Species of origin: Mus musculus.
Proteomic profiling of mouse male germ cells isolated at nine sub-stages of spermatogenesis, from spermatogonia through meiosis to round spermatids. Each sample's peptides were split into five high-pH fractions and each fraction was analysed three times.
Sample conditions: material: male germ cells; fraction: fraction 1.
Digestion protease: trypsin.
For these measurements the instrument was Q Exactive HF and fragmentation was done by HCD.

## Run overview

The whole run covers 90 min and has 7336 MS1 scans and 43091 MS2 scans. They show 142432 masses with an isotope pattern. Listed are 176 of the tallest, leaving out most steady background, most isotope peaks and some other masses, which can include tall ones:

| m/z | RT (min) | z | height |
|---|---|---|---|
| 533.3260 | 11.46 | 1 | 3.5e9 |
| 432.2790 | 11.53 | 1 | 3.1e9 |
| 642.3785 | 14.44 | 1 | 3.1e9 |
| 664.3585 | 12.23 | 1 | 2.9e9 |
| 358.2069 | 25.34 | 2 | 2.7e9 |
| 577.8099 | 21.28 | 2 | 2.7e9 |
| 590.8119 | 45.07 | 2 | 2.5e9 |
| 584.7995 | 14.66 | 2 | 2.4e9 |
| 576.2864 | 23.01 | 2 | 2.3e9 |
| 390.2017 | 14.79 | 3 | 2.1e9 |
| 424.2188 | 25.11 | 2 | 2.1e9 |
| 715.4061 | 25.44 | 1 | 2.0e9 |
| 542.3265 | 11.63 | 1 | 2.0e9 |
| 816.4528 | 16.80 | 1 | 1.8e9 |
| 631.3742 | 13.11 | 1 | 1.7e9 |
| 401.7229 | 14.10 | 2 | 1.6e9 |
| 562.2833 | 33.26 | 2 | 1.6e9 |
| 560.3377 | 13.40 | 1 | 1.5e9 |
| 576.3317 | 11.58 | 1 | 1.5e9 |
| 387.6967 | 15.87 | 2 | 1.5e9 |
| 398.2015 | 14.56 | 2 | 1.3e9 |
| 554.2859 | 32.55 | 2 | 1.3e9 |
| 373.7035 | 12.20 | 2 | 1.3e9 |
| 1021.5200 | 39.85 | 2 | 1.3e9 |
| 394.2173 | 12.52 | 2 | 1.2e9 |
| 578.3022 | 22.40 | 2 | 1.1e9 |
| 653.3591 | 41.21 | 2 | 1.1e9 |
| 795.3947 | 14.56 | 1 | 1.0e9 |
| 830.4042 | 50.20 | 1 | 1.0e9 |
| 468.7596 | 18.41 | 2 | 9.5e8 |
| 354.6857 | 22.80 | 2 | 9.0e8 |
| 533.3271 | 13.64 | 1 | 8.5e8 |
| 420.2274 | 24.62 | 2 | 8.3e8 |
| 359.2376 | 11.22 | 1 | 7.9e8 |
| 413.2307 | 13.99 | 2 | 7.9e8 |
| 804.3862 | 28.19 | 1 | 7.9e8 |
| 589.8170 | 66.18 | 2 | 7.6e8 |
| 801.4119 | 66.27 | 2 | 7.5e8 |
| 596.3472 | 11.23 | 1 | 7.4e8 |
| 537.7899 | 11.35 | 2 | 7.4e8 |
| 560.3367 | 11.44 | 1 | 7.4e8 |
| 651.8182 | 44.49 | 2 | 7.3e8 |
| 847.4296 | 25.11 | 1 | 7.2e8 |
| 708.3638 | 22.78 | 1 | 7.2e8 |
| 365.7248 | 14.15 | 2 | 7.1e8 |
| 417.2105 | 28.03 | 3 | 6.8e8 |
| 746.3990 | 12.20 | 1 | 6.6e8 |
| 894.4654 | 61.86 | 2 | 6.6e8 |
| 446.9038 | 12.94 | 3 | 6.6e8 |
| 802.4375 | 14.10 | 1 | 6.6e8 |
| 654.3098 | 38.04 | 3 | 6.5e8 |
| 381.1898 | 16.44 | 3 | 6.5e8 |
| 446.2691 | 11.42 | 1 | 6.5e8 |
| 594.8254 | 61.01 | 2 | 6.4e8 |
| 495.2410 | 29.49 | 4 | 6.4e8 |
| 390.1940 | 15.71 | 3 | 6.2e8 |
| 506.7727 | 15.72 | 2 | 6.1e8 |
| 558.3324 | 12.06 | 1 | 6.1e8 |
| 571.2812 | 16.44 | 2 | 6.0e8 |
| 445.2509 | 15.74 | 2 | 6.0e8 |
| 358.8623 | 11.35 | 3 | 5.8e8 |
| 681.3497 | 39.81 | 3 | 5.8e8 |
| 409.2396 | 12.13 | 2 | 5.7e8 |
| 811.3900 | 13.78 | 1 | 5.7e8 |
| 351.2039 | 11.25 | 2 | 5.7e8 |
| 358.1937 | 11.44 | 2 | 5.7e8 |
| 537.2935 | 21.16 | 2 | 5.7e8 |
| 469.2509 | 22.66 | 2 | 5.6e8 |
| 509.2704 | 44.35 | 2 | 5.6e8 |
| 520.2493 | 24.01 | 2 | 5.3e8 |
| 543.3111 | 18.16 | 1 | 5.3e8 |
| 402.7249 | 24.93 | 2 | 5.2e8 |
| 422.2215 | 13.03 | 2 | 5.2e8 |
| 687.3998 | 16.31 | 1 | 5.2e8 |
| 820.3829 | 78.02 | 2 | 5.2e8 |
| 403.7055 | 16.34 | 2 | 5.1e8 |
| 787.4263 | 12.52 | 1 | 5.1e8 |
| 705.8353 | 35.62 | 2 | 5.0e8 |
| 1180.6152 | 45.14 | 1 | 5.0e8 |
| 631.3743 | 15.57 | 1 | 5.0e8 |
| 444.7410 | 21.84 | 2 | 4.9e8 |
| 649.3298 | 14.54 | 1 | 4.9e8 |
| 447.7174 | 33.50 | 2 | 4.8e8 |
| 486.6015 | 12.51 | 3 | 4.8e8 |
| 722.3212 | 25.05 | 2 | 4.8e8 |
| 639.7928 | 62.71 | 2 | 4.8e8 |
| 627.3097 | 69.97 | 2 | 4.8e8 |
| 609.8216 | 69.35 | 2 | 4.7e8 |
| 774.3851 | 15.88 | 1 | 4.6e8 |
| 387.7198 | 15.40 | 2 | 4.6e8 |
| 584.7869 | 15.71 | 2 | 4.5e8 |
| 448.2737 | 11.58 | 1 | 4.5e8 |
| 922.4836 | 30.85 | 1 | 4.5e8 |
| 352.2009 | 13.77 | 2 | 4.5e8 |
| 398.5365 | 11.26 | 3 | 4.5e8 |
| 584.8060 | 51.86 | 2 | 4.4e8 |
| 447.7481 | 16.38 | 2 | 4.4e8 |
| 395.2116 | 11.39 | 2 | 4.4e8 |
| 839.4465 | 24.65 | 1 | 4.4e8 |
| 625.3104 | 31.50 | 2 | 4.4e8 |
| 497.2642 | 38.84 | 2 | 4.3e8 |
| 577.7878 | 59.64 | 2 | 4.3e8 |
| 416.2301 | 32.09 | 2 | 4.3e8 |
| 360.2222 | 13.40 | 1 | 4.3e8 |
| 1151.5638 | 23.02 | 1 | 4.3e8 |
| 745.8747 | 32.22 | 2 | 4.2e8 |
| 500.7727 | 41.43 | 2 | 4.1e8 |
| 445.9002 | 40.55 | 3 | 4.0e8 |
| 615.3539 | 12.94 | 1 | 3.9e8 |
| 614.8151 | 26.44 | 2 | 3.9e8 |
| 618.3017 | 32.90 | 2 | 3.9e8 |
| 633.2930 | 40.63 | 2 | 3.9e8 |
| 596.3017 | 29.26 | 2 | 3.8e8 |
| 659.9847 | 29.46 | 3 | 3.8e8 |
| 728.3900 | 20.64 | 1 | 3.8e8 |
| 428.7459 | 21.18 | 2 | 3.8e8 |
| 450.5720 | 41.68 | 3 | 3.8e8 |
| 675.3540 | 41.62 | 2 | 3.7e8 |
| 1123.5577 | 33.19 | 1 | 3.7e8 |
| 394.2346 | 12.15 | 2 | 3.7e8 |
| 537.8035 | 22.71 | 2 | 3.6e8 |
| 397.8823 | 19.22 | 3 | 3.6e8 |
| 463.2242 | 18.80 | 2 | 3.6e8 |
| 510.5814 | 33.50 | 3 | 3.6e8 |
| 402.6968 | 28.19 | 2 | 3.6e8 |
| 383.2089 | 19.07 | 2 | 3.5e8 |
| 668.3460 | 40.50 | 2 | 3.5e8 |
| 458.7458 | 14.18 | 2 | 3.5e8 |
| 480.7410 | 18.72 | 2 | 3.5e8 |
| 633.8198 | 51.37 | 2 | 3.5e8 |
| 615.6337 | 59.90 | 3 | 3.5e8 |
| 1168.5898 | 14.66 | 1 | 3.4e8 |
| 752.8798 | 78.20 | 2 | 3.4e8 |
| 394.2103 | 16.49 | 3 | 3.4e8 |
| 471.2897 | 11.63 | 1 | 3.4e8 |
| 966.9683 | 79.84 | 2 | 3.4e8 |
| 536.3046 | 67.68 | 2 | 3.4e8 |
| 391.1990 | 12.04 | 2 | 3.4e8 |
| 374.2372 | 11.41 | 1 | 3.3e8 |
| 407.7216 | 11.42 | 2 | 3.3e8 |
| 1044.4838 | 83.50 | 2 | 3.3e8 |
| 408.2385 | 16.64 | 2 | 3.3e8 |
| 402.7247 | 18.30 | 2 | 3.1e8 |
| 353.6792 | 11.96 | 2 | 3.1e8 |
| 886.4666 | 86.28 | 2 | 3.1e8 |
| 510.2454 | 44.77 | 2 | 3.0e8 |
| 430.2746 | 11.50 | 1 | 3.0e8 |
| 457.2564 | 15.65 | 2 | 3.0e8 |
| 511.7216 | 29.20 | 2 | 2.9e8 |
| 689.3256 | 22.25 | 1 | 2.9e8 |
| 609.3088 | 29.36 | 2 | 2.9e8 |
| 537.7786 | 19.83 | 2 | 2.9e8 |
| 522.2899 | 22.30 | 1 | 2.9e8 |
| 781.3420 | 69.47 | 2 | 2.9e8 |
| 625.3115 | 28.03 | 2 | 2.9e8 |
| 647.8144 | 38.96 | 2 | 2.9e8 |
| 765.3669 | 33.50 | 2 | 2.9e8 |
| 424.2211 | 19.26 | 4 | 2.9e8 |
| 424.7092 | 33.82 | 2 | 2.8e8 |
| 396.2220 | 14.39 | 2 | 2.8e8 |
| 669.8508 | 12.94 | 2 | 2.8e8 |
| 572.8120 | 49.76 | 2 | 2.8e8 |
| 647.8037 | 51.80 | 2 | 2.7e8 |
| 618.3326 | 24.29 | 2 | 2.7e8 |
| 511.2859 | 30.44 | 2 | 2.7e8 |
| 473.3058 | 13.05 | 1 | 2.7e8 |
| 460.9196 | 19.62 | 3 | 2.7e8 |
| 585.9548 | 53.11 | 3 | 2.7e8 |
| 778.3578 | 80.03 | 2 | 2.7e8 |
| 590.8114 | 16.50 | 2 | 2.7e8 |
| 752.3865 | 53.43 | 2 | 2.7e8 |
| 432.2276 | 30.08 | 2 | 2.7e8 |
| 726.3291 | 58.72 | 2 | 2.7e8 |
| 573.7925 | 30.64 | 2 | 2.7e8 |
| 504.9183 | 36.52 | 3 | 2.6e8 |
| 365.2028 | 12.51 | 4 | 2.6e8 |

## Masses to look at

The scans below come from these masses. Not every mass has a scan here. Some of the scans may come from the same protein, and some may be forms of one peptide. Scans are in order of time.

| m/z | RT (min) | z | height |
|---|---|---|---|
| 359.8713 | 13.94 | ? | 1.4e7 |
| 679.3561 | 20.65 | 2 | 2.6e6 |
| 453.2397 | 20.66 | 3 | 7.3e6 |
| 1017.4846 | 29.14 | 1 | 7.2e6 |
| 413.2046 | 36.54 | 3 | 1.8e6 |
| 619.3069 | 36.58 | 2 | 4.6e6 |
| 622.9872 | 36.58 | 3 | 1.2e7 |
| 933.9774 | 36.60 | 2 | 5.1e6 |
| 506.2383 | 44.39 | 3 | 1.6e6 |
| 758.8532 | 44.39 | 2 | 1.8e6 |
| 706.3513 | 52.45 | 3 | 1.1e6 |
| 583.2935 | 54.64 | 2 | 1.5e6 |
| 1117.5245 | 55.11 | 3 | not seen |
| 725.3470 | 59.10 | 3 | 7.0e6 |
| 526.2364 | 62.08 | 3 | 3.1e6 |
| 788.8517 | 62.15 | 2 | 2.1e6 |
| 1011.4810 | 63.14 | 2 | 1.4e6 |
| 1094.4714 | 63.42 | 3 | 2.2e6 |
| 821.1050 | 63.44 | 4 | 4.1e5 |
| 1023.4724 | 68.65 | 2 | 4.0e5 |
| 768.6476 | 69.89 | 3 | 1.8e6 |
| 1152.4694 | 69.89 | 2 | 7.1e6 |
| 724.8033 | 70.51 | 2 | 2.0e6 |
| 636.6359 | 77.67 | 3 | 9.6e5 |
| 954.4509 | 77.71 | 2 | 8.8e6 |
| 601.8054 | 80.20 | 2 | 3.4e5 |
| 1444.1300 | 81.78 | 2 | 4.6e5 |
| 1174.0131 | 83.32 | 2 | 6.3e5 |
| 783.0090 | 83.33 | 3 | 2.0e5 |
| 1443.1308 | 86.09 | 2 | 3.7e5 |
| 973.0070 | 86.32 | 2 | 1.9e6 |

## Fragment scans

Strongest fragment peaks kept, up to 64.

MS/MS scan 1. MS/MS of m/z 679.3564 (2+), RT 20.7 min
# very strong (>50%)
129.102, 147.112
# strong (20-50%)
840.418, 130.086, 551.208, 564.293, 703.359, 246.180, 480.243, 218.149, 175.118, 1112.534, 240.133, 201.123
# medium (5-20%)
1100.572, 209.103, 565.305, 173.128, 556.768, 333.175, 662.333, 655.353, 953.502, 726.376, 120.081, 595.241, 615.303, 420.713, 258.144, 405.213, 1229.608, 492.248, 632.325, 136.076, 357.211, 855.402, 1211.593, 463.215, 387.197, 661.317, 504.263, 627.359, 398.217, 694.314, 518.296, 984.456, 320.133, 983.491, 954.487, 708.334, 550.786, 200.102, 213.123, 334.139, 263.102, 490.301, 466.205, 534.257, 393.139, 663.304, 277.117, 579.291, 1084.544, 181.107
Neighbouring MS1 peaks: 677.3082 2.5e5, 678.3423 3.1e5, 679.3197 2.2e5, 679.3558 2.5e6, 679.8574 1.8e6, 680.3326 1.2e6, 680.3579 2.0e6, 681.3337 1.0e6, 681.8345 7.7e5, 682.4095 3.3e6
Peptide: KEFLHAQEEVK, secure, 99%
Marked peaks: Imm-F = 120.081, y1-H2O = 129.102, y1-NH3 = 130.086, y1 = 147.112, int. HA-CO = 181.107, int. AQ = 200.102, int. HA = 209.103, b2-H2O = 240.133, y2 = 246.180, b2 = 258.144, int. EF = 277.117, y3-H2O = 357.211, b3-H2O = 387.197, int. FLH = 398.217, b3 = 405.213, y7++ = 420.713, int. HAQE = 466.205, a4 = 490.301, b8++ = 492.248, y4 = 504.263, b4 = 518.296, y9++ = 550.786, b9++ = 556.768, y10++ = 615.303, a5 = 627.359, y5 = 632.325, b5 = 655.353, y6 = 703.359, y7 = 840.418, y8 = 953.502, b8 = 983.491, a9 = 1084.544, y9 = 1100.572, b9 = 1112.534, b10 = 1211.593, y10 = 1229.608

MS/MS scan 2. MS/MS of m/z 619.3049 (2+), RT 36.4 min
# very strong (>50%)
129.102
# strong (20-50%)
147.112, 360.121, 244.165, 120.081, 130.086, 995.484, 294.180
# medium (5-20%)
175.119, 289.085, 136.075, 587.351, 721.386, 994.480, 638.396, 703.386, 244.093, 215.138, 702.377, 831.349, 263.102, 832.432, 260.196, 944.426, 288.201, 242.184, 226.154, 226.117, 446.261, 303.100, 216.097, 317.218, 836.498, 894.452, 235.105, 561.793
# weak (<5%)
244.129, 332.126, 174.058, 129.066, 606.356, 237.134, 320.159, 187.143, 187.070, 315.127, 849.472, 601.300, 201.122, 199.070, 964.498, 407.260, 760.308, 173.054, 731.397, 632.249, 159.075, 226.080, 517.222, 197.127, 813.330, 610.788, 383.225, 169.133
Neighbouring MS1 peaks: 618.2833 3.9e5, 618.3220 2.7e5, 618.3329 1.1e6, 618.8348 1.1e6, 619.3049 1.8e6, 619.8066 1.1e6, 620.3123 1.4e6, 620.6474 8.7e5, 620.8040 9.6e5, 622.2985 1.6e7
Peptide: N[Deamidated]GTDKDAGALFK, secure, 99%
Marked peaks: Imm-F = 120.081, y1-H2O = 129.102, y1-NH3 = 130.086, y1 = 147.112, b2 = 173.054, int. DAG = 244.093, y2 = 294.180, int. DAGA = 315.127, y3 = 407.260, b5 = 517.222, y11++ = 561.793, y6 = 606.356, precursor-NH3++ = 610.788, b6 = 632.249, y7-H2O = 703.386, y7 = 721.386, b8 = 760.308, b9-H2O = 813.330, b9 = 831.349, y8 = 849.472, b10 = 944.426, y9 = 964.498

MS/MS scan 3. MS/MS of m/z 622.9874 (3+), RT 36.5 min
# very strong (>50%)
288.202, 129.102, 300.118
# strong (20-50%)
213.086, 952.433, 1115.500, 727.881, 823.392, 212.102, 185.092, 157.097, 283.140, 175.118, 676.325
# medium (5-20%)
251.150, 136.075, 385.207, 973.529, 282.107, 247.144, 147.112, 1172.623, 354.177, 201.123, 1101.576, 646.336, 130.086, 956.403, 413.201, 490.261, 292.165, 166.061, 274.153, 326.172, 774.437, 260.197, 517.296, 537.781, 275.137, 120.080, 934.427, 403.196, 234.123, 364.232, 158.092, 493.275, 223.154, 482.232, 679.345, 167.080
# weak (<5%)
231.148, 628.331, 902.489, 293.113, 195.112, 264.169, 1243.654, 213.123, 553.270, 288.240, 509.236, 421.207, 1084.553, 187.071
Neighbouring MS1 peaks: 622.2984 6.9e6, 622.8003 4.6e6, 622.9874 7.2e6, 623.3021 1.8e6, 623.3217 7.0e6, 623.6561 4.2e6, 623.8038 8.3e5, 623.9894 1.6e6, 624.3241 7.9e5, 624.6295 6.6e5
Peptide: SPDLPNAAQAQKEEQLK, secure, 99%
Marked peaks: y1-H2O = 129.102, y1-NH3 = 130.086, y1 = 147.112, a2 = 157.097, b2-H2O = 167.080, b2 = 185.092, y2 = 260.197, b3-H2O = 282.107, int. PNA = 283.140, b3 = 300.118, int. PDL = 326.172, int. PNAA = 354.177, a4 = 385.207, b4 = 413.201, int. PNAAQ = 482.232, y4 = 517.296, int. PNAAQA = 553.270, y5-H2O = 628.331, y5 = 646.336, y13++ = 727.881, y6 = 774.437, y7 = 902.489, y8 = 973.529, y9-NH3 = 1084.553, y9 = 1101.576, y10 = 1172.623, y11 = 1243.654
Likely also present: KYEFGESDLR (2+, m/z 622.30): y1 = 175.118, y2 = 288.202, b2 = 292.165, b3 = 421.207, y4 = 490.261, y6 = 676.325, y7 = 823.392, y8 = 952.433, y9 = 1115.500

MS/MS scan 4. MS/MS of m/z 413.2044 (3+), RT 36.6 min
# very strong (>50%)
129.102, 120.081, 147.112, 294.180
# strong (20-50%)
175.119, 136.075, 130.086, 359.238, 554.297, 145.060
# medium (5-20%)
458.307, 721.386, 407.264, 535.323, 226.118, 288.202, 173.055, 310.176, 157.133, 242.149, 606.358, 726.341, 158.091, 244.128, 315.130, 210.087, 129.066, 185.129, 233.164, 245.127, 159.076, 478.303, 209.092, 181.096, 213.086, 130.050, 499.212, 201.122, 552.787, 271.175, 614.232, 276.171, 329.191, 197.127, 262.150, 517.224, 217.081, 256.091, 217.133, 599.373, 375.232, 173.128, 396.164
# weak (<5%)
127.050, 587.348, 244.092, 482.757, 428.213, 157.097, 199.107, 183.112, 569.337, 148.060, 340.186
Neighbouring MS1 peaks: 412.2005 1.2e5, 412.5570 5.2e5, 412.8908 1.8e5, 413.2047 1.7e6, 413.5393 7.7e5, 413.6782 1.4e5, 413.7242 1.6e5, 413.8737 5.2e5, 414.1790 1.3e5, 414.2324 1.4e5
Same neutral mass as scan 2, at another charge and at about the same time. Recurring here: scan 2's b2, b5, y1, y2, y3, y6 and y7.
Peptide: N[Deamidated]GTDKDAGALFK, secure, 98%
Marked peaks: Imm-F = 120.081, y1-H2O = 129.102, y1-NH3 = 130.086, a2 = 145.060, y1 = 147.112, b2 = 173.055, int. GAL = 242.149, int. DAG = 244.092, b3-H2O = 256.091, y2-H2O = 276.171, y2 = 294.180, int. DAGA = 315.130, y3 = 407.264, y4 = 478.303, y9++ = 482.757, b5-H2O = 499.212, b5 = 517.224, y5 = 535.323, y11-H2O++ = 552.787, y6 = 606.358, y7 = 721.386

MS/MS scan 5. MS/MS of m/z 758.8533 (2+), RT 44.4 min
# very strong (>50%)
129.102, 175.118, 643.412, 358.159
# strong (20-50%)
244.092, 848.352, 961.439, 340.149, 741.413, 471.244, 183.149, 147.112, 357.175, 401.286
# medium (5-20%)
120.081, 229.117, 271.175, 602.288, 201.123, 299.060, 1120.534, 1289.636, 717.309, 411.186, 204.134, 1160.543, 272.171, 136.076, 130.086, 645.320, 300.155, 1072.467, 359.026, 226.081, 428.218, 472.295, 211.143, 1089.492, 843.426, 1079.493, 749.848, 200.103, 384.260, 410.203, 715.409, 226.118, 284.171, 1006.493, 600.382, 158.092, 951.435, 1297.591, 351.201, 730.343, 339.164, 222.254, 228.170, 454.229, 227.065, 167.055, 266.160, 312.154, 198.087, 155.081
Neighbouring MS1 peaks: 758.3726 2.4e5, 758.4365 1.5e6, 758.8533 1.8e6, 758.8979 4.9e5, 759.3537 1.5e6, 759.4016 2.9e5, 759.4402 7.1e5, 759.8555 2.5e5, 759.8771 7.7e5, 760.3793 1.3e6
Peptide: QDLAQLMN[Deamidated]SSGSHK, secure, 99%
Marked peaks: y1-H2O = 129.102, y1-NH3 = 130.086, y1 = 147.112, b2-H2O = 226.081, b2-NH3 = 227.065, b2 = 244.092, y2-H2O = 266.160, y2 = 284.171, int. DLA = 300.155, b3-H2O = 339.164, b3-NH3 = 340.149, b3 = 357.175, b4-H2O = 410.203, b4-NH3 = 411.186, b4 = 428.218, y6 = 602.288, y7 = 717.309, precursor-H2O++ = 749.848, y8 = 848.352, y9 = 961.439, b10-NH3 = 1072.467, b10 = 1089.492, y11 = 1160.543

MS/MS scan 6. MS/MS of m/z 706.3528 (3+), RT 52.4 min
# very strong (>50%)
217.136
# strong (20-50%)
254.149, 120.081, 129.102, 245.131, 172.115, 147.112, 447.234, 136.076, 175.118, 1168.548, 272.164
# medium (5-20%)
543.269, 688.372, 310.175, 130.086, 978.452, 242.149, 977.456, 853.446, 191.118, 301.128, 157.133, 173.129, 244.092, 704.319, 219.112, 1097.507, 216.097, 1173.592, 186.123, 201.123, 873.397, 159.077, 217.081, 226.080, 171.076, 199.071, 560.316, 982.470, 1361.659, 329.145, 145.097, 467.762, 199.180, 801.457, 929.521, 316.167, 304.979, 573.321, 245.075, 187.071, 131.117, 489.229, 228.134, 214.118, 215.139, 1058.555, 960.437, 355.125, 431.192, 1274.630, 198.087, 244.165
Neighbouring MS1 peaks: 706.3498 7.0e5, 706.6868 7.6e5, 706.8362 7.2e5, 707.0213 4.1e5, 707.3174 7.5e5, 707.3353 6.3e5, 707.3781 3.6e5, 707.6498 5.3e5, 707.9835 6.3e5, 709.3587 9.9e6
Peptide: ASLLQNESTN[Deamidated]EQLQIHYK, secure, 98%
Marked peaks: y1-H2O = 129.102, y1-NH3 = 130.086, Imm-Y = 136.076, y1 = 147.112, b2 = 159.077, a3 = 244.165, b3-H2O = 254.149, b3 = 272.164, y2 = 310.175, y3 = 447.234, y4 = 560.316, y5 = 688.372, y6 = 801.457, y7 = 929.521, b17-NH3++ = 977.456, y8 = 1058.555, y9 = 1173.592, y10 = 1274.630, y11 = 1361.659

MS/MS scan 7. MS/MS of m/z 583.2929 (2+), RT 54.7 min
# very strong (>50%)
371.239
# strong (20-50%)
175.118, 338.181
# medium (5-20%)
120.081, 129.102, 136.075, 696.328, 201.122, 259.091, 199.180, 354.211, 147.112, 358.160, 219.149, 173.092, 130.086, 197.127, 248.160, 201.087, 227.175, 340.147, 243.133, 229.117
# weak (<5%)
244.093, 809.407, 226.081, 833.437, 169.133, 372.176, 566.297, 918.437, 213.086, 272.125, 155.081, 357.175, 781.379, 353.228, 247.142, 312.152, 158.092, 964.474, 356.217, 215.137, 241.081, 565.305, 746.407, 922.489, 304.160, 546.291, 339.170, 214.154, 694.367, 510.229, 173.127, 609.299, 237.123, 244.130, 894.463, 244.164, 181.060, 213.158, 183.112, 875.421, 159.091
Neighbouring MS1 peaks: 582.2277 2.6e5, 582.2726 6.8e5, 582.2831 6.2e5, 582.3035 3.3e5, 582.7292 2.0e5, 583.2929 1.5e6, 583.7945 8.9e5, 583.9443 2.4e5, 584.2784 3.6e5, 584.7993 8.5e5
Peptide: QN[Deamidated]LLSVGDYR, secure, 98%
Marked peaks: Imm-Y = 136.075, y1-NH3 = 158.092, y1 = 175.118, b2-H2O = 226.081, b2 = 244.093, int. SVG = 244.130, int. VGD = 272.125, y2 = 338.181, b3-NH3 = 340.147, b3 = 357.175, y4 = 510.229, y5 = 609.299, y6 = 696.328, y7 = 809.407, y8 = 922.489

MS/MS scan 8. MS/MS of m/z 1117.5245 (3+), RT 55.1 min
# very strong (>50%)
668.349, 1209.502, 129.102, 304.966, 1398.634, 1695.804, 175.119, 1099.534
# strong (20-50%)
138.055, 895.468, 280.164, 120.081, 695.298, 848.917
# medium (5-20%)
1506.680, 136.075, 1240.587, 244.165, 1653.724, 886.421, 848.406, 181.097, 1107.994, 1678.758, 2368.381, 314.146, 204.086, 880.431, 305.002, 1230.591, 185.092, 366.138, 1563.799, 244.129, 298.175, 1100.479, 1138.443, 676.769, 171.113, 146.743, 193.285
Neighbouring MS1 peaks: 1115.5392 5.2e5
Peptide: VANEESEHNQAPTVFPSLGTSEEGGLPHTSAR picked at isotope +2, probable, 90%
Marked peaks: Imm-F = 120.081, b2 = 171.113, y1 = 175.119, int. PS = 185.092, int. PTV-H2O = 280.164, int. PTV = 298.175, int. NQA = 314.146, y6 = 668.349, b13-H2O++ = 695.298, y17++ = 848.406, y9 = 895.468, b11 = 1209.502, y12 = 1240.587, y14 = 1398.634, b14 = 1506.680, b15 = 1653.724, y17-NH3 = 1678.758, y17 = 1695.804

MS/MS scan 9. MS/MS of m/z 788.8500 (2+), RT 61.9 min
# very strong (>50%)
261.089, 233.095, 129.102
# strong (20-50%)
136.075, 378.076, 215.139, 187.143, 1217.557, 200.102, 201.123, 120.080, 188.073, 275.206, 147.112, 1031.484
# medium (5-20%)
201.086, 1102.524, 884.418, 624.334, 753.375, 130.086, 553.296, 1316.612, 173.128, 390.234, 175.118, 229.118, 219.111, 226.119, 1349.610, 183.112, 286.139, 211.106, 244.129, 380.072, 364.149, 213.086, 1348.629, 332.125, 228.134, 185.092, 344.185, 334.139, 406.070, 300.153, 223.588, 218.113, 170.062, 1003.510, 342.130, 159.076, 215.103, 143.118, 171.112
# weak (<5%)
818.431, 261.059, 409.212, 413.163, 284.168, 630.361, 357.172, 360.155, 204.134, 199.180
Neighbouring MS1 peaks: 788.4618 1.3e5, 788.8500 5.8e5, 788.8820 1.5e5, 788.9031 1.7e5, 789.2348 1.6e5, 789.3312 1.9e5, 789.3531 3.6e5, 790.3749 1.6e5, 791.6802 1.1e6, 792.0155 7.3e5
Peptide: MEVDAFMEAYDKK, secure, 99%
Marked peaks: Imm-F = 120.080, y1-H2O = 129.102, y1-NH3 = 130.086, Imm-Y = 136.075, y1 = 147.112, int. EA = 201.086, int. EV-CO = 201.123, int. EV-H2O = 211.106, int. VD = 215.103, int. AF = 219.111, int. EV = 229.118, a2 = 233.095, int. DK = 244.129, b2 = 261.089, y2 = 275.206, int. VDA = 286.139, int. MEA = 332.125, int. DAF = 334.139, b3 = 360.155, int. EAY = 364.149, y3 = 390.234, y4 = 553.296, y5 = 624.334, y6 = 753.375, y7 = 884.418, y8 = 1031.484, y9 = 1102.524, y10 = 1217.557, y11 = 1316.612

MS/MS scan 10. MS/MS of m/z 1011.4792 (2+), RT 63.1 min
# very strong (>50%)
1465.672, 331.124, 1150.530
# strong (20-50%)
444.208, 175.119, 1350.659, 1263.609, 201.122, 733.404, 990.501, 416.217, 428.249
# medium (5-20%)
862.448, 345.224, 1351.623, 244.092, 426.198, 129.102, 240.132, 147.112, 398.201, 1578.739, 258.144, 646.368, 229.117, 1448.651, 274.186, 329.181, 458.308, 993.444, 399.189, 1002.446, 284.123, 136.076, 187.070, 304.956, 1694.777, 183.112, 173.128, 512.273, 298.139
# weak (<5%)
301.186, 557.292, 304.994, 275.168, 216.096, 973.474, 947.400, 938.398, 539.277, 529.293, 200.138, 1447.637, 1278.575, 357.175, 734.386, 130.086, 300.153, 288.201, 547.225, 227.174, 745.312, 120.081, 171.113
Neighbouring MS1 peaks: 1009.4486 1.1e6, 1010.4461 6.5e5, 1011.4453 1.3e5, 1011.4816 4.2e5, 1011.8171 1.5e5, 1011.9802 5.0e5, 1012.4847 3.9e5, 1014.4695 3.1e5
Peptide: ISGADIN[Deamidated]SIC[Carbamidomethyl]QESGMLAVR, probable, 95%
Marked peaks: int. AV = 171.113, a2 = 173.128, y1 = 175.119, b2-H2O = 183.112, int. AD = 187.070, b2 = 201.122, int. SGA = 216.096, int. DI = 229.117, b3-H2O = 240.132, int. GAD = 244.092, b3 = 258.144, y2 = 274.186, int. ADI = 300.153, a4 = 301.186, b4 = 329.181, int. SGAD = 331.124, y3 = 345.224, int. GADI = 357.175, b5-H2O = 426.198, b5 = 444.208, y4 = 458.308, a6 = 529.293, b6-H2O = 539.277, b6 = 557.292, y6 = 646.368, y7 = 733.404, y8 = 862.448, y9-NH3 = 973.474, y9 = 990.501, y10 = 1150.530, y11 = 1263.609, y12 = 1350.659, y13-NH3 = 1448.651, y13 = 1465.672

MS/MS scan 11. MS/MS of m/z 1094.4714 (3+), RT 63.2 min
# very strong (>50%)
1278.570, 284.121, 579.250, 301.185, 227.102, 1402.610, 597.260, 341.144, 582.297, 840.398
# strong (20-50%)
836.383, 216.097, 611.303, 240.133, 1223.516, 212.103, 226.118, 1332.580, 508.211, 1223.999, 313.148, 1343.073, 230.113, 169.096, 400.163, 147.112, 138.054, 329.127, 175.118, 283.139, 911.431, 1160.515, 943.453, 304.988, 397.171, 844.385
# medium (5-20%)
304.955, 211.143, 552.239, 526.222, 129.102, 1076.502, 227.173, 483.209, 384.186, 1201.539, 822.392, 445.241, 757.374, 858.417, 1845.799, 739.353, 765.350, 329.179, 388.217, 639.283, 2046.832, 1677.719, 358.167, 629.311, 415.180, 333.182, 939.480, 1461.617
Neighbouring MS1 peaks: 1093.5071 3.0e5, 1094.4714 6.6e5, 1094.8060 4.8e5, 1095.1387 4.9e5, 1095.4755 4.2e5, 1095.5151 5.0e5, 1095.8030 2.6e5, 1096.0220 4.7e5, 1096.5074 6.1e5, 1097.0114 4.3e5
Peptide: GGPEGGAAPAAPC[Carbamidomethyl]AAGSGPADTEMEEVFDHGSPGK, secure, 99%
Marked peaks: y1-H2O = 129.102, y1 = 147.112, int. AP = 169.096, b3 = 212.103, int. AGS = 216.097, int. GPA = 226.118, int. PE = 227.102, int. AAP = 240.133, y6-NH3++ = 283.139, int. GPE = 284.121, y3 = 301.185, a4 = 313.148, int. APC[Carbamidomethyl] = 329.127, b4 = 341.144, y4 = 388.217, int. AAPC[Carbamidomethyl] = 400.163, y5 = 445.241, b7-H2O = 508.211, b7 = 526.222, b8-H2O = 579.250, y6 = 582.297, b8 = 597.260, b10 = 765.350, b11 = 836.383, y8 = 844.385, y9 = 943.453, y11 = 1201.539, y24++ = 1223.516, y12 = 1332.580, y27++ = 1343.073, y13 = 1461.617, y15 = 1677.719, y17 = 1845.799, y20 = 2046.832

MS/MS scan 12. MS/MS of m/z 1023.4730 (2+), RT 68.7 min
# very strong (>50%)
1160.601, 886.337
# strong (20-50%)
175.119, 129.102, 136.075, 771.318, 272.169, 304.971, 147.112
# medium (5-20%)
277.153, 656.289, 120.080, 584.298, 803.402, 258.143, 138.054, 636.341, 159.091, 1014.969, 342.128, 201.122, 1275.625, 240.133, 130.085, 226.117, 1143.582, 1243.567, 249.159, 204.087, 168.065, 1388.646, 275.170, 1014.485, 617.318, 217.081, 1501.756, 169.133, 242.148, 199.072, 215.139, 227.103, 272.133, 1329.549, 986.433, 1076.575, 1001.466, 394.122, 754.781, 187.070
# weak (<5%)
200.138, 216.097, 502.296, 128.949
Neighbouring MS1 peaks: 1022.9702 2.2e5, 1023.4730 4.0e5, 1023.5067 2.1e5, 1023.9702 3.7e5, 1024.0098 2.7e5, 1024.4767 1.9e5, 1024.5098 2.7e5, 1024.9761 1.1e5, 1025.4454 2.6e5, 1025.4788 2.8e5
Peptide: LYLEDDDPVQAEAYINR with a sodium ion in place of a proton (+21.982 Da) (unlocalised), uncertain, 40%
Marked peaks: Imm-Y = 136.075, y1 = 175.119, a2 = 249.159, y2-NH3 = 272.133, b2 = 277.153, y5 = 636.341, b5 = 656.289, b6 = 771.318, b7 = 886.337, precursor-NH3++ = 1014.969, y10-NH3 = 1143.582, y10 = 1160.601, y11 = 1275.625

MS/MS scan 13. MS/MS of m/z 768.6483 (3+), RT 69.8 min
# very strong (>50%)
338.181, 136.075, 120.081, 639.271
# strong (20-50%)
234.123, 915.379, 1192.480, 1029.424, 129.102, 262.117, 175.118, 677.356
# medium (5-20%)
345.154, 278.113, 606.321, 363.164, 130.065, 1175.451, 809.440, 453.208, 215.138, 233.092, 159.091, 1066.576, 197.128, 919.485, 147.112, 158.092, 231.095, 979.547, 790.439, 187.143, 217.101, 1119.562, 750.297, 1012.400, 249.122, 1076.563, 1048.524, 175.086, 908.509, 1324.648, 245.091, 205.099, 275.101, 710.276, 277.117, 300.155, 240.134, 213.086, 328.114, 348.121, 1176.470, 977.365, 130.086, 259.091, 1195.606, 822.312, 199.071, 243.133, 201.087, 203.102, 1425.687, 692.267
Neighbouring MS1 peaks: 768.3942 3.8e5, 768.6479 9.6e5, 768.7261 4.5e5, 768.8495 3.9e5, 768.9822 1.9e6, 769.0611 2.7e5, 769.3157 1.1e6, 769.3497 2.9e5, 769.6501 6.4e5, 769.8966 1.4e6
Peptide: NFTMDTESSVYNFEGEDYR, secure, 99%
Marked peaks: Imm-F = 120.081, Imm-Y = 136.075, y1-NH3 = 158.092, y1 = 175.118, int. TE-CO = 203.102, int. TE-H2O = 213.086, int. TE = 231.095, a2 = 234.123, b2-NH3 = 245.091, int. FT = 249.122, b2 = 262.117, int. FE = 277.117, int. YN = 278.113, y2 = 338.181, b3-H2O = 345.154, int. TMD = 348.121, b3 = 363.164, y3 = 453.208, y5 = 639.271, b6-H2O = 692.267, b6 = 710.276, y6-H2O = 750.297, y7 = 915.379, y8-NH3 = 1012.400, y8 = 1029.424, y9-NH3 = 1175.451, y9 = 1192.480

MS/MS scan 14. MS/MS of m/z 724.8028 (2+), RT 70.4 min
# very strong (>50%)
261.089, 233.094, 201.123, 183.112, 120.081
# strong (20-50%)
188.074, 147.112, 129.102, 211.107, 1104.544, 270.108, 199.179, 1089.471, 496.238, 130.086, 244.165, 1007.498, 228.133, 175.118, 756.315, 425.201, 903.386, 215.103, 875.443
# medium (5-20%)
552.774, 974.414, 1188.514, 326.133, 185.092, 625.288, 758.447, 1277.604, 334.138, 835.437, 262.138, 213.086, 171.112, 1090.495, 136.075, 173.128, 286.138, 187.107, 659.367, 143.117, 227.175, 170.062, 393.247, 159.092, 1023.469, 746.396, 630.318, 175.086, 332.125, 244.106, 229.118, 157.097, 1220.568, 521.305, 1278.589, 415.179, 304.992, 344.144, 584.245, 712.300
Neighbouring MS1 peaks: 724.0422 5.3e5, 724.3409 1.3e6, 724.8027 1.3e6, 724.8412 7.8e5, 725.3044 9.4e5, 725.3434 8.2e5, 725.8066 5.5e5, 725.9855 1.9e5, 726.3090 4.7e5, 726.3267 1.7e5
Relative to scan 9, the neutral mass is about 128.09 Da lighter. The peaks in common include scan 9's b2 and y1. Shifted by that mass: scan 9's y3 to 262.138 (y2 here), y4 to 425.201 (y3 here), y5 to 496.238 (y4 here), y7 to 756.315 (y6 here), y8 to 903.386 (y7 here).
Peptide: MEVDAFMEAYDK, secure, 99%
Marked peaks: Imm-F = 120.081, y1-H2O = 129.102, y1-NH3 = 130.086, Imm-Y = 136.075, y1 = 147.112, a2 = 233.094, b2 = 261.089, y2 = 262.138, int. VDA = 286.138, int. MEA = 332.125, int. DAF = 334.138, int. EVDA = 415.179, y3 = 425.201, y4 = 496.238, y6 = 756.315, y7 = 903.386, y8 = 974.414, y10 = 1188.514
Likely also present: EVDPGDWQQFVK (2+, m/z 724.34): b2 = 229.118, b3 = 344.144, y3 = 393.247, y4 = 521.305, y6 = 835.437, y9 = 1104.544

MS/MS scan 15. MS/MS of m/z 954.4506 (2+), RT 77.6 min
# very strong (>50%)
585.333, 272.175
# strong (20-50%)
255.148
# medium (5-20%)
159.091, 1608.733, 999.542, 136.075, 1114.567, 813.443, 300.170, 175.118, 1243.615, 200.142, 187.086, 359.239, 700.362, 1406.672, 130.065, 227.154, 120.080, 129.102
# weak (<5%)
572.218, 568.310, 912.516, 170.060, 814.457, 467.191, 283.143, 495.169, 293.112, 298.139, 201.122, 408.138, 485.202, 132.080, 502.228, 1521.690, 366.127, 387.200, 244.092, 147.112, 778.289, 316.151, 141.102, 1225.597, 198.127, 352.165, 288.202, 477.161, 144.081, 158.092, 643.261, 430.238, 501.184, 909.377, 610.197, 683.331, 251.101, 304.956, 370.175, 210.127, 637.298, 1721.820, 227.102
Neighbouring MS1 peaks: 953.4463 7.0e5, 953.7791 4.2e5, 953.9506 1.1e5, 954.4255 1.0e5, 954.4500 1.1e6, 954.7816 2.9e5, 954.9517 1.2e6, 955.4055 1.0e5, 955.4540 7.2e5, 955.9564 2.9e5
Peptide: WISDYEDSVLDPEALR, secure, 99%
Marked peaks: Imm-Y = 136.075, y1-NH3 = 158.092, Imm-W = 159.091, y1 = 175.118, int. IS = 201.122, int. PE = 227.102, a2 = 272.175, y2 = 288.202, int. YE = 293.112, int. PEA = 298.139, b2 = 300.170, int. ISD = 316.151, y3 = 359.239, int. SDY = 366.127, b3 = 387.200, int. DYE = 408.138, int. SDYE = 495.169, b4 = 502.228, y5-NH3 = 568.310, y5 = 585.333, y6-NH3 = 683.331, y6 = 700.362, y7 = 813.443, y8 = 912.516, y9 = 999.542, y10 = 1114.567, y11-H2O = 1225.597, y11 = 1243.615, y12 = 1406.672, y13 = 1521.690, y14 = 1608.733, y15 = 1721.820

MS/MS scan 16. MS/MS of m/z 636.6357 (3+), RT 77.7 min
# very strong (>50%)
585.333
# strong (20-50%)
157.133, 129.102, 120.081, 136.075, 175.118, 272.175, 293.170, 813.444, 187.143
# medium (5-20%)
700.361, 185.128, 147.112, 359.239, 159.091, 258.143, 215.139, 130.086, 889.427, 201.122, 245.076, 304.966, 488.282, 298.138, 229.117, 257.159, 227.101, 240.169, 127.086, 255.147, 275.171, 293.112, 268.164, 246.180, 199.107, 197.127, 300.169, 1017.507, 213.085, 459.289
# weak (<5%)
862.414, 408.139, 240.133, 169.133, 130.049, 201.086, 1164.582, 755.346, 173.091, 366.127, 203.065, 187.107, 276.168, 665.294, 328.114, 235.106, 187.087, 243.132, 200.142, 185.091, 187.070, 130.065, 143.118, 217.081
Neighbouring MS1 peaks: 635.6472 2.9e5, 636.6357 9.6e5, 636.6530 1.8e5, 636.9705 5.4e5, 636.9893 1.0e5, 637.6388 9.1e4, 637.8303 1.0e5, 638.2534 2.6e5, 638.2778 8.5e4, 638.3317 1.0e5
Same neutral mass as scan 15, at another charge and at about the same time. The peaks in common include that scan's b2, y1, y3, y5, y6 and y7.
Peptide: WISDYEDSVLDPEALR, secure, 99%
Marked peaks: Imm-Y = 136.075, int. AL-CO = 157.133, Imm-W = 159.091, int. EA-CO = 173.091, y1 = 175.118, int. DP-CO = 185.091, int. AL = 185.128, int. SV = 187.107, int. PE-CO = 199.107, int. EA = 201.086, int. IS = 201.122, int. SD = 203.065, int. DP = 213.085, int. ED-CO = 217.081, int. PE = 227.101, int. LD = 229.117, int. ED = 245.076, a2 = 272.175, int. YE = 293.112, y5++ = 293.170, int. PEA = 298.138, b2 = 300.169, y3 = 359.239, int. SDY = 366.127, int. DYE = 408.139, y4 = 488.282, y5 = 585.333, b5 = 665.294, y6 = 700.361, y7 = 813.444

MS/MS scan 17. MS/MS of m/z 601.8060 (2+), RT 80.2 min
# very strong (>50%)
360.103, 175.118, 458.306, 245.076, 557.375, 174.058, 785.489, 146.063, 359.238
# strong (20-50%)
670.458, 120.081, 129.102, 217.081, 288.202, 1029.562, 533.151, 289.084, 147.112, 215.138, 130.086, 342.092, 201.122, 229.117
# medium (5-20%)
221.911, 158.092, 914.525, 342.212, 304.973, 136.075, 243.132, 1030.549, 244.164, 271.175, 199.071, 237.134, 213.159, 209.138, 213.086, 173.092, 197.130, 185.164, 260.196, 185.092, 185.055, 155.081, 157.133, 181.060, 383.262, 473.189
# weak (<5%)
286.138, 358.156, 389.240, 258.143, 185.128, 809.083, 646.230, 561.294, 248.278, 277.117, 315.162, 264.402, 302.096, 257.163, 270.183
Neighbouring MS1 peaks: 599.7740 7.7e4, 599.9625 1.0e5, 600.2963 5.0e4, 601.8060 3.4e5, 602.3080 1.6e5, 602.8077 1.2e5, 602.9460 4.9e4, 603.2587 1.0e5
Peptide: [Acetyl]-MDEDLVVALR, secure, 99%
Marked peaks: a1 = 146.063, int. AL-CO = 157.133, y1-NH3 = 158.092, b1 = 174.058, y1 = 175.118, int. AL = 185.128, int. LV-CO = 185.164, int. DL-CO = 201.122, int. LV = 213.159, int. DE-CO = 217.081, int. DL = 229.117, int. DE = 245.076, y2-NH3 = 271.175, y2 = 288.202, b2 = 289.084, int. DED-H2O = 342.092, y3-NH3 = 342.212, int. EDL = 358.156, y3 = 359.238, int. DED = 360.103, int. LVVA = 383.262, y4 = 458.306, int. DEDL = 473.189, b4 = 533.151, y5 = 557.375, b5 = 646.230, y6 = 670.458, y7 = 785.489, y8 = 914.525, y9 = 1029.562

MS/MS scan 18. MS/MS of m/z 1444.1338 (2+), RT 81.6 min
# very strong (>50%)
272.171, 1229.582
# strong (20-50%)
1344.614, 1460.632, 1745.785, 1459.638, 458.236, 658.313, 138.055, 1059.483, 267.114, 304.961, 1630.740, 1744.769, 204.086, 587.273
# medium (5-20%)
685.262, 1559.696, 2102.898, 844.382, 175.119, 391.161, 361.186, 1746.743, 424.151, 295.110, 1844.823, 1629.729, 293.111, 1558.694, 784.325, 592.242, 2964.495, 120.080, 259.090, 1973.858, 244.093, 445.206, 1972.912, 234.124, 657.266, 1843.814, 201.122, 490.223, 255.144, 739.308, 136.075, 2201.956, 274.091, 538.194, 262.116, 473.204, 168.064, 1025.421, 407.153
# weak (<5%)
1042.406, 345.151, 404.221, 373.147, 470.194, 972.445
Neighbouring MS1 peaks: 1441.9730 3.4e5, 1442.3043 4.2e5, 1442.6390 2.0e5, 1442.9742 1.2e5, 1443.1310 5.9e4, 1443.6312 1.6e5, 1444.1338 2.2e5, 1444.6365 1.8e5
Peptide: MYENFVEEVDAVDN[Deamidated]GISQWAEGEPR picked at isotope +2, probable, 90%
Marked peaks: Imm-F = 120.080, Imm-Y = 136.075, y1 = 175.119, int. IS = 201.122, int. NF-CO = 234.124, int. EN = 244.093, y2-NH3 = 255.144, int. EE = 259.090, int. NF = 262.116, a2 = 267.114, y2 = 272.171, int. YE = 293.111, b2 = 295.110, int. NFV = 361.186, int. ENF-H2O = 373.147, int. ENF = 391.161, int. YEN = 407.153, b3 = 424.151, y4 = 458.236, b4 = 538.194, y5 = 587.273, a5 = 657.266, y6 = 658.313, b5 = 685.262, b6 = 784.325, y7 = 844.382, y8 = 972.445, b8 = 1042.406, y9 = 1059.483, y11 = 1229.582, y12 = 1344.614, y13 = 1459.638, y13 isotope = 1460.632, y14 = 1558.694, y14 isotope = 1559.696, y15 = 1629.729, y15 isotope = 1630.740, y16 = 1744.769, y16 isotope = 1745.785, y17 = 1843.814, y17 isotope = 1844.823

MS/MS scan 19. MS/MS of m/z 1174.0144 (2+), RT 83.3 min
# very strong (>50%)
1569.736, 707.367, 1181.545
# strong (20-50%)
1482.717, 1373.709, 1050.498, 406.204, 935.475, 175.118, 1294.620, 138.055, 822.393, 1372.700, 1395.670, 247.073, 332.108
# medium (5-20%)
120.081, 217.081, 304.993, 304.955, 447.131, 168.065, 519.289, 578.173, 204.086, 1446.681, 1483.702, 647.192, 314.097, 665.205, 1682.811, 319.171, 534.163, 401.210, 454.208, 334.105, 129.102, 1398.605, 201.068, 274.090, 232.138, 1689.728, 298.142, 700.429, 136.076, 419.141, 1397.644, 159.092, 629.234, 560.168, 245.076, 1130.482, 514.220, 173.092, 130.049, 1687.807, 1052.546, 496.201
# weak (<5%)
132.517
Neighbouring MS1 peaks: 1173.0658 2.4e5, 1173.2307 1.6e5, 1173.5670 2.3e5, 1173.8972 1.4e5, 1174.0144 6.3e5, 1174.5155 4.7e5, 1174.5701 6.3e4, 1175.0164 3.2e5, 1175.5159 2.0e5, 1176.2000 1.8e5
Peptide: MDSEDSISSTLMDIDSTISSGR, secure, 99%
Marked peaks: y1 = 175.118, int. SE = 217.081, y2 = 232.138, int. ED = 245.076, b2 = 247.073, int. DSE-H2O = 314.097, y3 = 319.171, int. DSE = 332.108, b3 = 334.105, y4 = 406.204, int. SEDS = 419.141, int. DSED = 447.131, y5 = 519.289, b5-H2O = 560.168, b5 = 578.173, b6-H2O = 647.192, b6 = 665.205, y7 = 707.367, y8 = 822.393, y9 = 935.475, y10 = 1050.498, y11 = 1181.545, y12 = 1294.620, y13 = 1395.670, y14 = 1482.717, y15 = 1569.736, y16 = 1682.811

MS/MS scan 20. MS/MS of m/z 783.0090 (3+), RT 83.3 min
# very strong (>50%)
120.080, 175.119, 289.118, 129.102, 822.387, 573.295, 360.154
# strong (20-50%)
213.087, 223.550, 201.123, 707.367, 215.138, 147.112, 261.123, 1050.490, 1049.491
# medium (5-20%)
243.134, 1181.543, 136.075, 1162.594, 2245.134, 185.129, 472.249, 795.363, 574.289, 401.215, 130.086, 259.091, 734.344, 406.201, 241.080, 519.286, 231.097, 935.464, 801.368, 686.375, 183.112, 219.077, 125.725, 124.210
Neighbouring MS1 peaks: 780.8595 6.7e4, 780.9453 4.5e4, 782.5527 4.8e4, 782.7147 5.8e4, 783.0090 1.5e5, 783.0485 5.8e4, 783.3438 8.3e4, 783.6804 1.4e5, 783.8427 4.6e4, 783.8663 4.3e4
Same neutral mass as scan 19, in a different charge state and at about the same time. Recurring here: scan 19's y1, y4, y5, y7, y8, y9, y10 and y11.
Peptide: MDSEDSISSTLMDIDSTISSGR, probable, 90%
Marked peaks: y1 = 175.119, a2 = 219.077, int. LMD = 360.154, y4 = 406.201, y5 = 519.286, y7 = 707.367, y8 = 822.387, y9 = 935.464, y10 = 1050.490, y11 = 1181.543

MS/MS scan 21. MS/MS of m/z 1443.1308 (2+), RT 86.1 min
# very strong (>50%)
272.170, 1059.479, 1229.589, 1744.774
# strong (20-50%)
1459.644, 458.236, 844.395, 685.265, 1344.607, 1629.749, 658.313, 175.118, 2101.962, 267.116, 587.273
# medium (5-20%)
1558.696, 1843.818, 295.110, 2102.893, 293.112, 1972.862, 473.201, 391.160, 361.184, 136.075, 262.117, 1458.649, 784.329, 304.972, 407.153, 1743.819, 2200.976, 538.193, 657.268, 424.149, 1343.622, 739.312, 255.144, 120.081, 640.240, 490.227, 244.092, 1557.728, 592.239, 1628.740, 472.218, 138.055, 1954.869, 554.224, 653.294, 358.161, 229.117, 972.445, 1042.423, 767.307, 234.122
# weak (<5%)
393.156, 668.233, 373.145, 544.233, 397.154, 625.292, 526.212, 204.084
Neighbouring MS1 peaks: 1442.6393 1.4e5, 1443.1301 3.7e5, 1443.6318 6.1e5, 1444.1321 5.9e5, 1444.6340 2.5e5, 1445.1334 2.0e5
Peptide: MYENFVEEVDAVDN[Deamidated]GISQWAEGEPR, secure, 99%
Marked peaks: Imm-F = 120.081, Imm-Y = 136.075, y1 = 175.118, int. VE = 229.117, int. NF-CO = 234.122, int. EN = 244.092, y2-NH3 = 255.144, int. NF = 262.117, a2 = 267.116, y2 = 272.170, int. YE = 293.112, b2 = 295.110, int. VEE = 358.161, int. NFV = 361.184, int. ENF = 391.160, int. YEN = 407.153, b3 = 424.149, y4 = 458.236, int. ENFV = 490.227, b4 = 538.193, int. YENF = 554.224, y5 = 587.273, a5 = 657.268, y6 = 658.313, b5-NH3 = 668.233, b5 = 685.265, b6-NH3 = 767.307, b6 = 784.329, y7 = 844.395, y8 = 972.445, b8 = 1042.423, y9 = 1059.479, y11 = 1229.589, y12 = 1344.607, y13 = 1459.644, y14 = 1558.696, y15 = 1629.749, y16 = 1744.774, y17 = 1843.818, y18-H2O = 1954.869, y18 = 1972.862, y19 = 2101.962, y20 = 2200.976

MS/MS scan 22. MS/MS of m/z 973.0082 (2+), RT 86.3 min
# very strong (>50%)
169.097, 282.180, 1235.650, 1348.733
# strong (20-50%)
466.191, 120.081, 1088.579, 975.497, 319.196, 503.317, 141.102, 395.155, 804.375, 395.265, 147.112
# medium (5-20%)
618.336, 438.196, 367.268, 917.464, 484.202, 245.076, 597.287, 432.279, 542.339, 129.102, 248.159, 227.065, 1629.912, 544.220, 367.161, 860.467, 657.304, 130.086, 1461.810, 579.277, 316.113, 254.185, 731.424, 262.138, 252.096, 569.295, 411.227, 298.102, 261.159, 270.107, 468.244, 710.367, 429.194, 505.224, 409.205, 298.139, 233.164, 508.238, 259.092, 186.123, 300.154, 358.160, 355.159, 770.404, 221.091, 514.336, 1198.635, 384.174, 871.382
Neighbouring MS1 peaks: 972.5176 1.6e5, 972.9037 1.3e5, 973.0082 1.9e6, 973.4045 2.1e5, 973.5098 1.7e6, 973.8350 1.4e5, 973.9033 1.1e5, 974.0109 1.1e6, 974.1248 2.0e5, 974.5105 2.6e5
Peptide: EN[Deamidated]APAIIFIDEIDAIATK, secure, 98%
Marked peaks: Imm-F = 120.081, y1-H2O = 129.102, y1-NH3 = 130.086, int. AP-CO = 141.102, y1 = 147.112, int. AP = 169.097, b2-H2O = 227.065, int. IF-CO = 233.164, b2 = 245.076, y2 = 248.159, int. IF = 261.159, int. PAI = 282.180, b3-H2O = 298.102, int. IDA = 300.154, b3 = 316.113, y3 = 319.196, int. N[Deamidated]APA = 355.159, int. IDE = 358.160, b4-H2O = 395.155, int. PAII = 395.265, int. EIDA = 429.194, y4 = 432.279, b5-H2O = 466.191, b5 = 484.202, y5 = 503.317, int. FIDE = 505.224, b6-H2O = 579.277, b6 = 597.287, y6 = 618.336, b7 = 710.367, y7 = 731.424, y8 = 860.467, y9 = 975.497, y10 = 1088.579, y11 = 1235.650, y12 = 1348.733, y13 = 1461.810, y15 = 1629.912

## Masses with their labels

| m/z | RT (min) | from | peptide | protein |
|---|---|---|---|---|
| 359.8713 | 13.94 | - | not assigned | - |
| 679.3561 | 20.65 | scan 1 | KEFLHAQEEVK | Psmc4 |
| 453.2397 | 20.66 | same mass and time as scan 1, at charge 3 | KEFLHAQEEVK | Psmc4 |
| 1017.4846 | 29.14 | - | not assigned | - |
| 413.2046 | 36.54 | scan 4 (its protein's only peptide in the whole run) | N[Deamidated]GTDKDAGALFK | Casp7 (rests on one peptide) |
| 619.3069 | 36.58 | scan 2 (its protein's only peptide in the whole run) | N[Deamidated]GTDKDAGALFK | Casp7 (rests on one peptide) |
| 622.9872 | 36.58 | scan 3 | SPDLPNAAQAQKEEQLK | Smarca5 |
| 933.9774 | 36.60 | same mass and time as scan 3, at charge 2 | SPDLPNAAQAQKEEQLK | Smarca5 |
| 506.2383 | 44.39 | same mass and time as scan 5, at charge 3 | QDLAQLMN[Deamidated]SSGSHK | Cops4 |
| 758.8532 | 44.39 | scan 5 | QDLAQLMN[Deamidated]SSGSHK | Cops4 |
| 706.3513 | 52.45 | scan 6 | ASLLQNESTN[Deamidated]EQLQIHYK | Cops4 |
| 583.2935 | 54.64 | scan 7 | QN[Deamidated]LLSVGDYR | Smarca5 |
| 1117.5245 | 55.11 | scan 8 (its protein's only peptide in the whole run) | VANEESEHNQAPTVFPSLGTSEEGGLPHTSAR picked at isotope +2 | Trpc4ap (rests on one peptide) |
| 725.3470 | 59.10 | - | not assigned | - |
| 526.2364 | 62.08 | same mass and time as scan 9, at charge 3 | MEVDAFMEAYDKK | Rrp7a |
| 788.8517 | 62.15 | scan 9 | MEVDAFMEAYDKK | Rrp7a |
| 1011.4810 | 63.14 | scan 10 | ISGADIN[Deamidated]SIC[Carbamidomethyl]QESGMLAVR | Psmc4 |
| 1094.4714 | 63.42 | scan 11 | GGPEGGAAPAAPC[Carbamidomethyl]AAGSGPADTEMEEVFDHGSPGK | Smarca5 |
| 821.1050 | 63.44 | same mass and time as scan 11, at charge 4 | GGPEGGAAPAAPC[Carbamidomethyl]AAGSGPADTEMEEVFDHGSPGK | Smarca5 |
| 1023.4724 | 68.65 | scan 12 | LYLEDDDPVQAEAYINR with a sodium ion in place of a proton (+21.982 Da) (unlocalised) (only a guess) | Cops4, if the peptide is right |
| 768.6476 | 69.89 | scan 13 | NFTMDTESSVYNFEGEDYR | Smarca5 |
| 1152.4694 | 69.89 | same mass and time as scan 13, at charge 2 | NFTMDTESSVYNFEGEDYR | Smarca5 |
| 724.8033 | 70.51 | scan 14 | MEVDAFMEAYDK | Rrp7a |
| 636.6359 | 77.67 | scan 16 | WISDYEDSVLDPEALR | Rrp7a |
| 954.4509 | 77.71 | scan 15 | WISDYEDSVLDPEALR | Rrp7a |
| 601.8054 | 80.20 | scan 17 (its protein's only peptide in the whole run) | [Acetyl]-MDEDLVVALR | Sprtn (rests on one peptide) |
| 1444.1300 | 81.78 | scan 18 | MYENFVEEVDAVDN[Deamidated]GISQWAEGEPR picked at isotope +2 | Myg1 |
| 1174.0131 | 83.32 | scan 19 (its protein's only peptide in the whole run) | MDSEDSISSTLMDIDSTISSGR | Aebp2 (rests on one peptide) |
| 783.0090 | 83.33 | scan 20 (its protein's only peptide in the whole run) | MDSEDSISSTLMDIDSTISSGR | Aebp2 (rests on one peptide) |
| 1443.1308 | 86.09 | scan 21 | MYENFVEEVDAVDN[Deamidated]GISQWAEGEPR | Myg1 |
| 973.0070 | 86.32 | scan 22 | EN[Deamidated]APAIIFIDEIDAIATK | Psmc4 |

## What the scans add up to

- Scans 1, 10 and 22: 3 peptides of 26S proteasome regulatory subunit 6B (Psmc4, P54775). These scans cover residues 70-80, 256-273 and 370-388 of its 418 residues.
- Scans 3, 7, 11 and 13: 4 peptides of SWI/SNF-related matrix-associated actin-dependent regulator of chromatin subfamily A member 5 (Smarca5, Q91ZW3). These scans cover residues 34-68, 132-141, 701-719 and 802-818 of its 1051 residues.
- Scans 5 and 6: 2 peptides of COP9 signalosome complex subunit 4 (Cops4, O88544). These scans cover residues 7-20 and 171-188 of its 406 residues. Scan 12 may belong here too.
- Scans 9, 14, 15 and 16: 3 peptides of Ribosomal RNA-processing protein 7 homolog A (Rrp7a, Q9D1C9). These scans cover residues 155-183 of its 280 residues.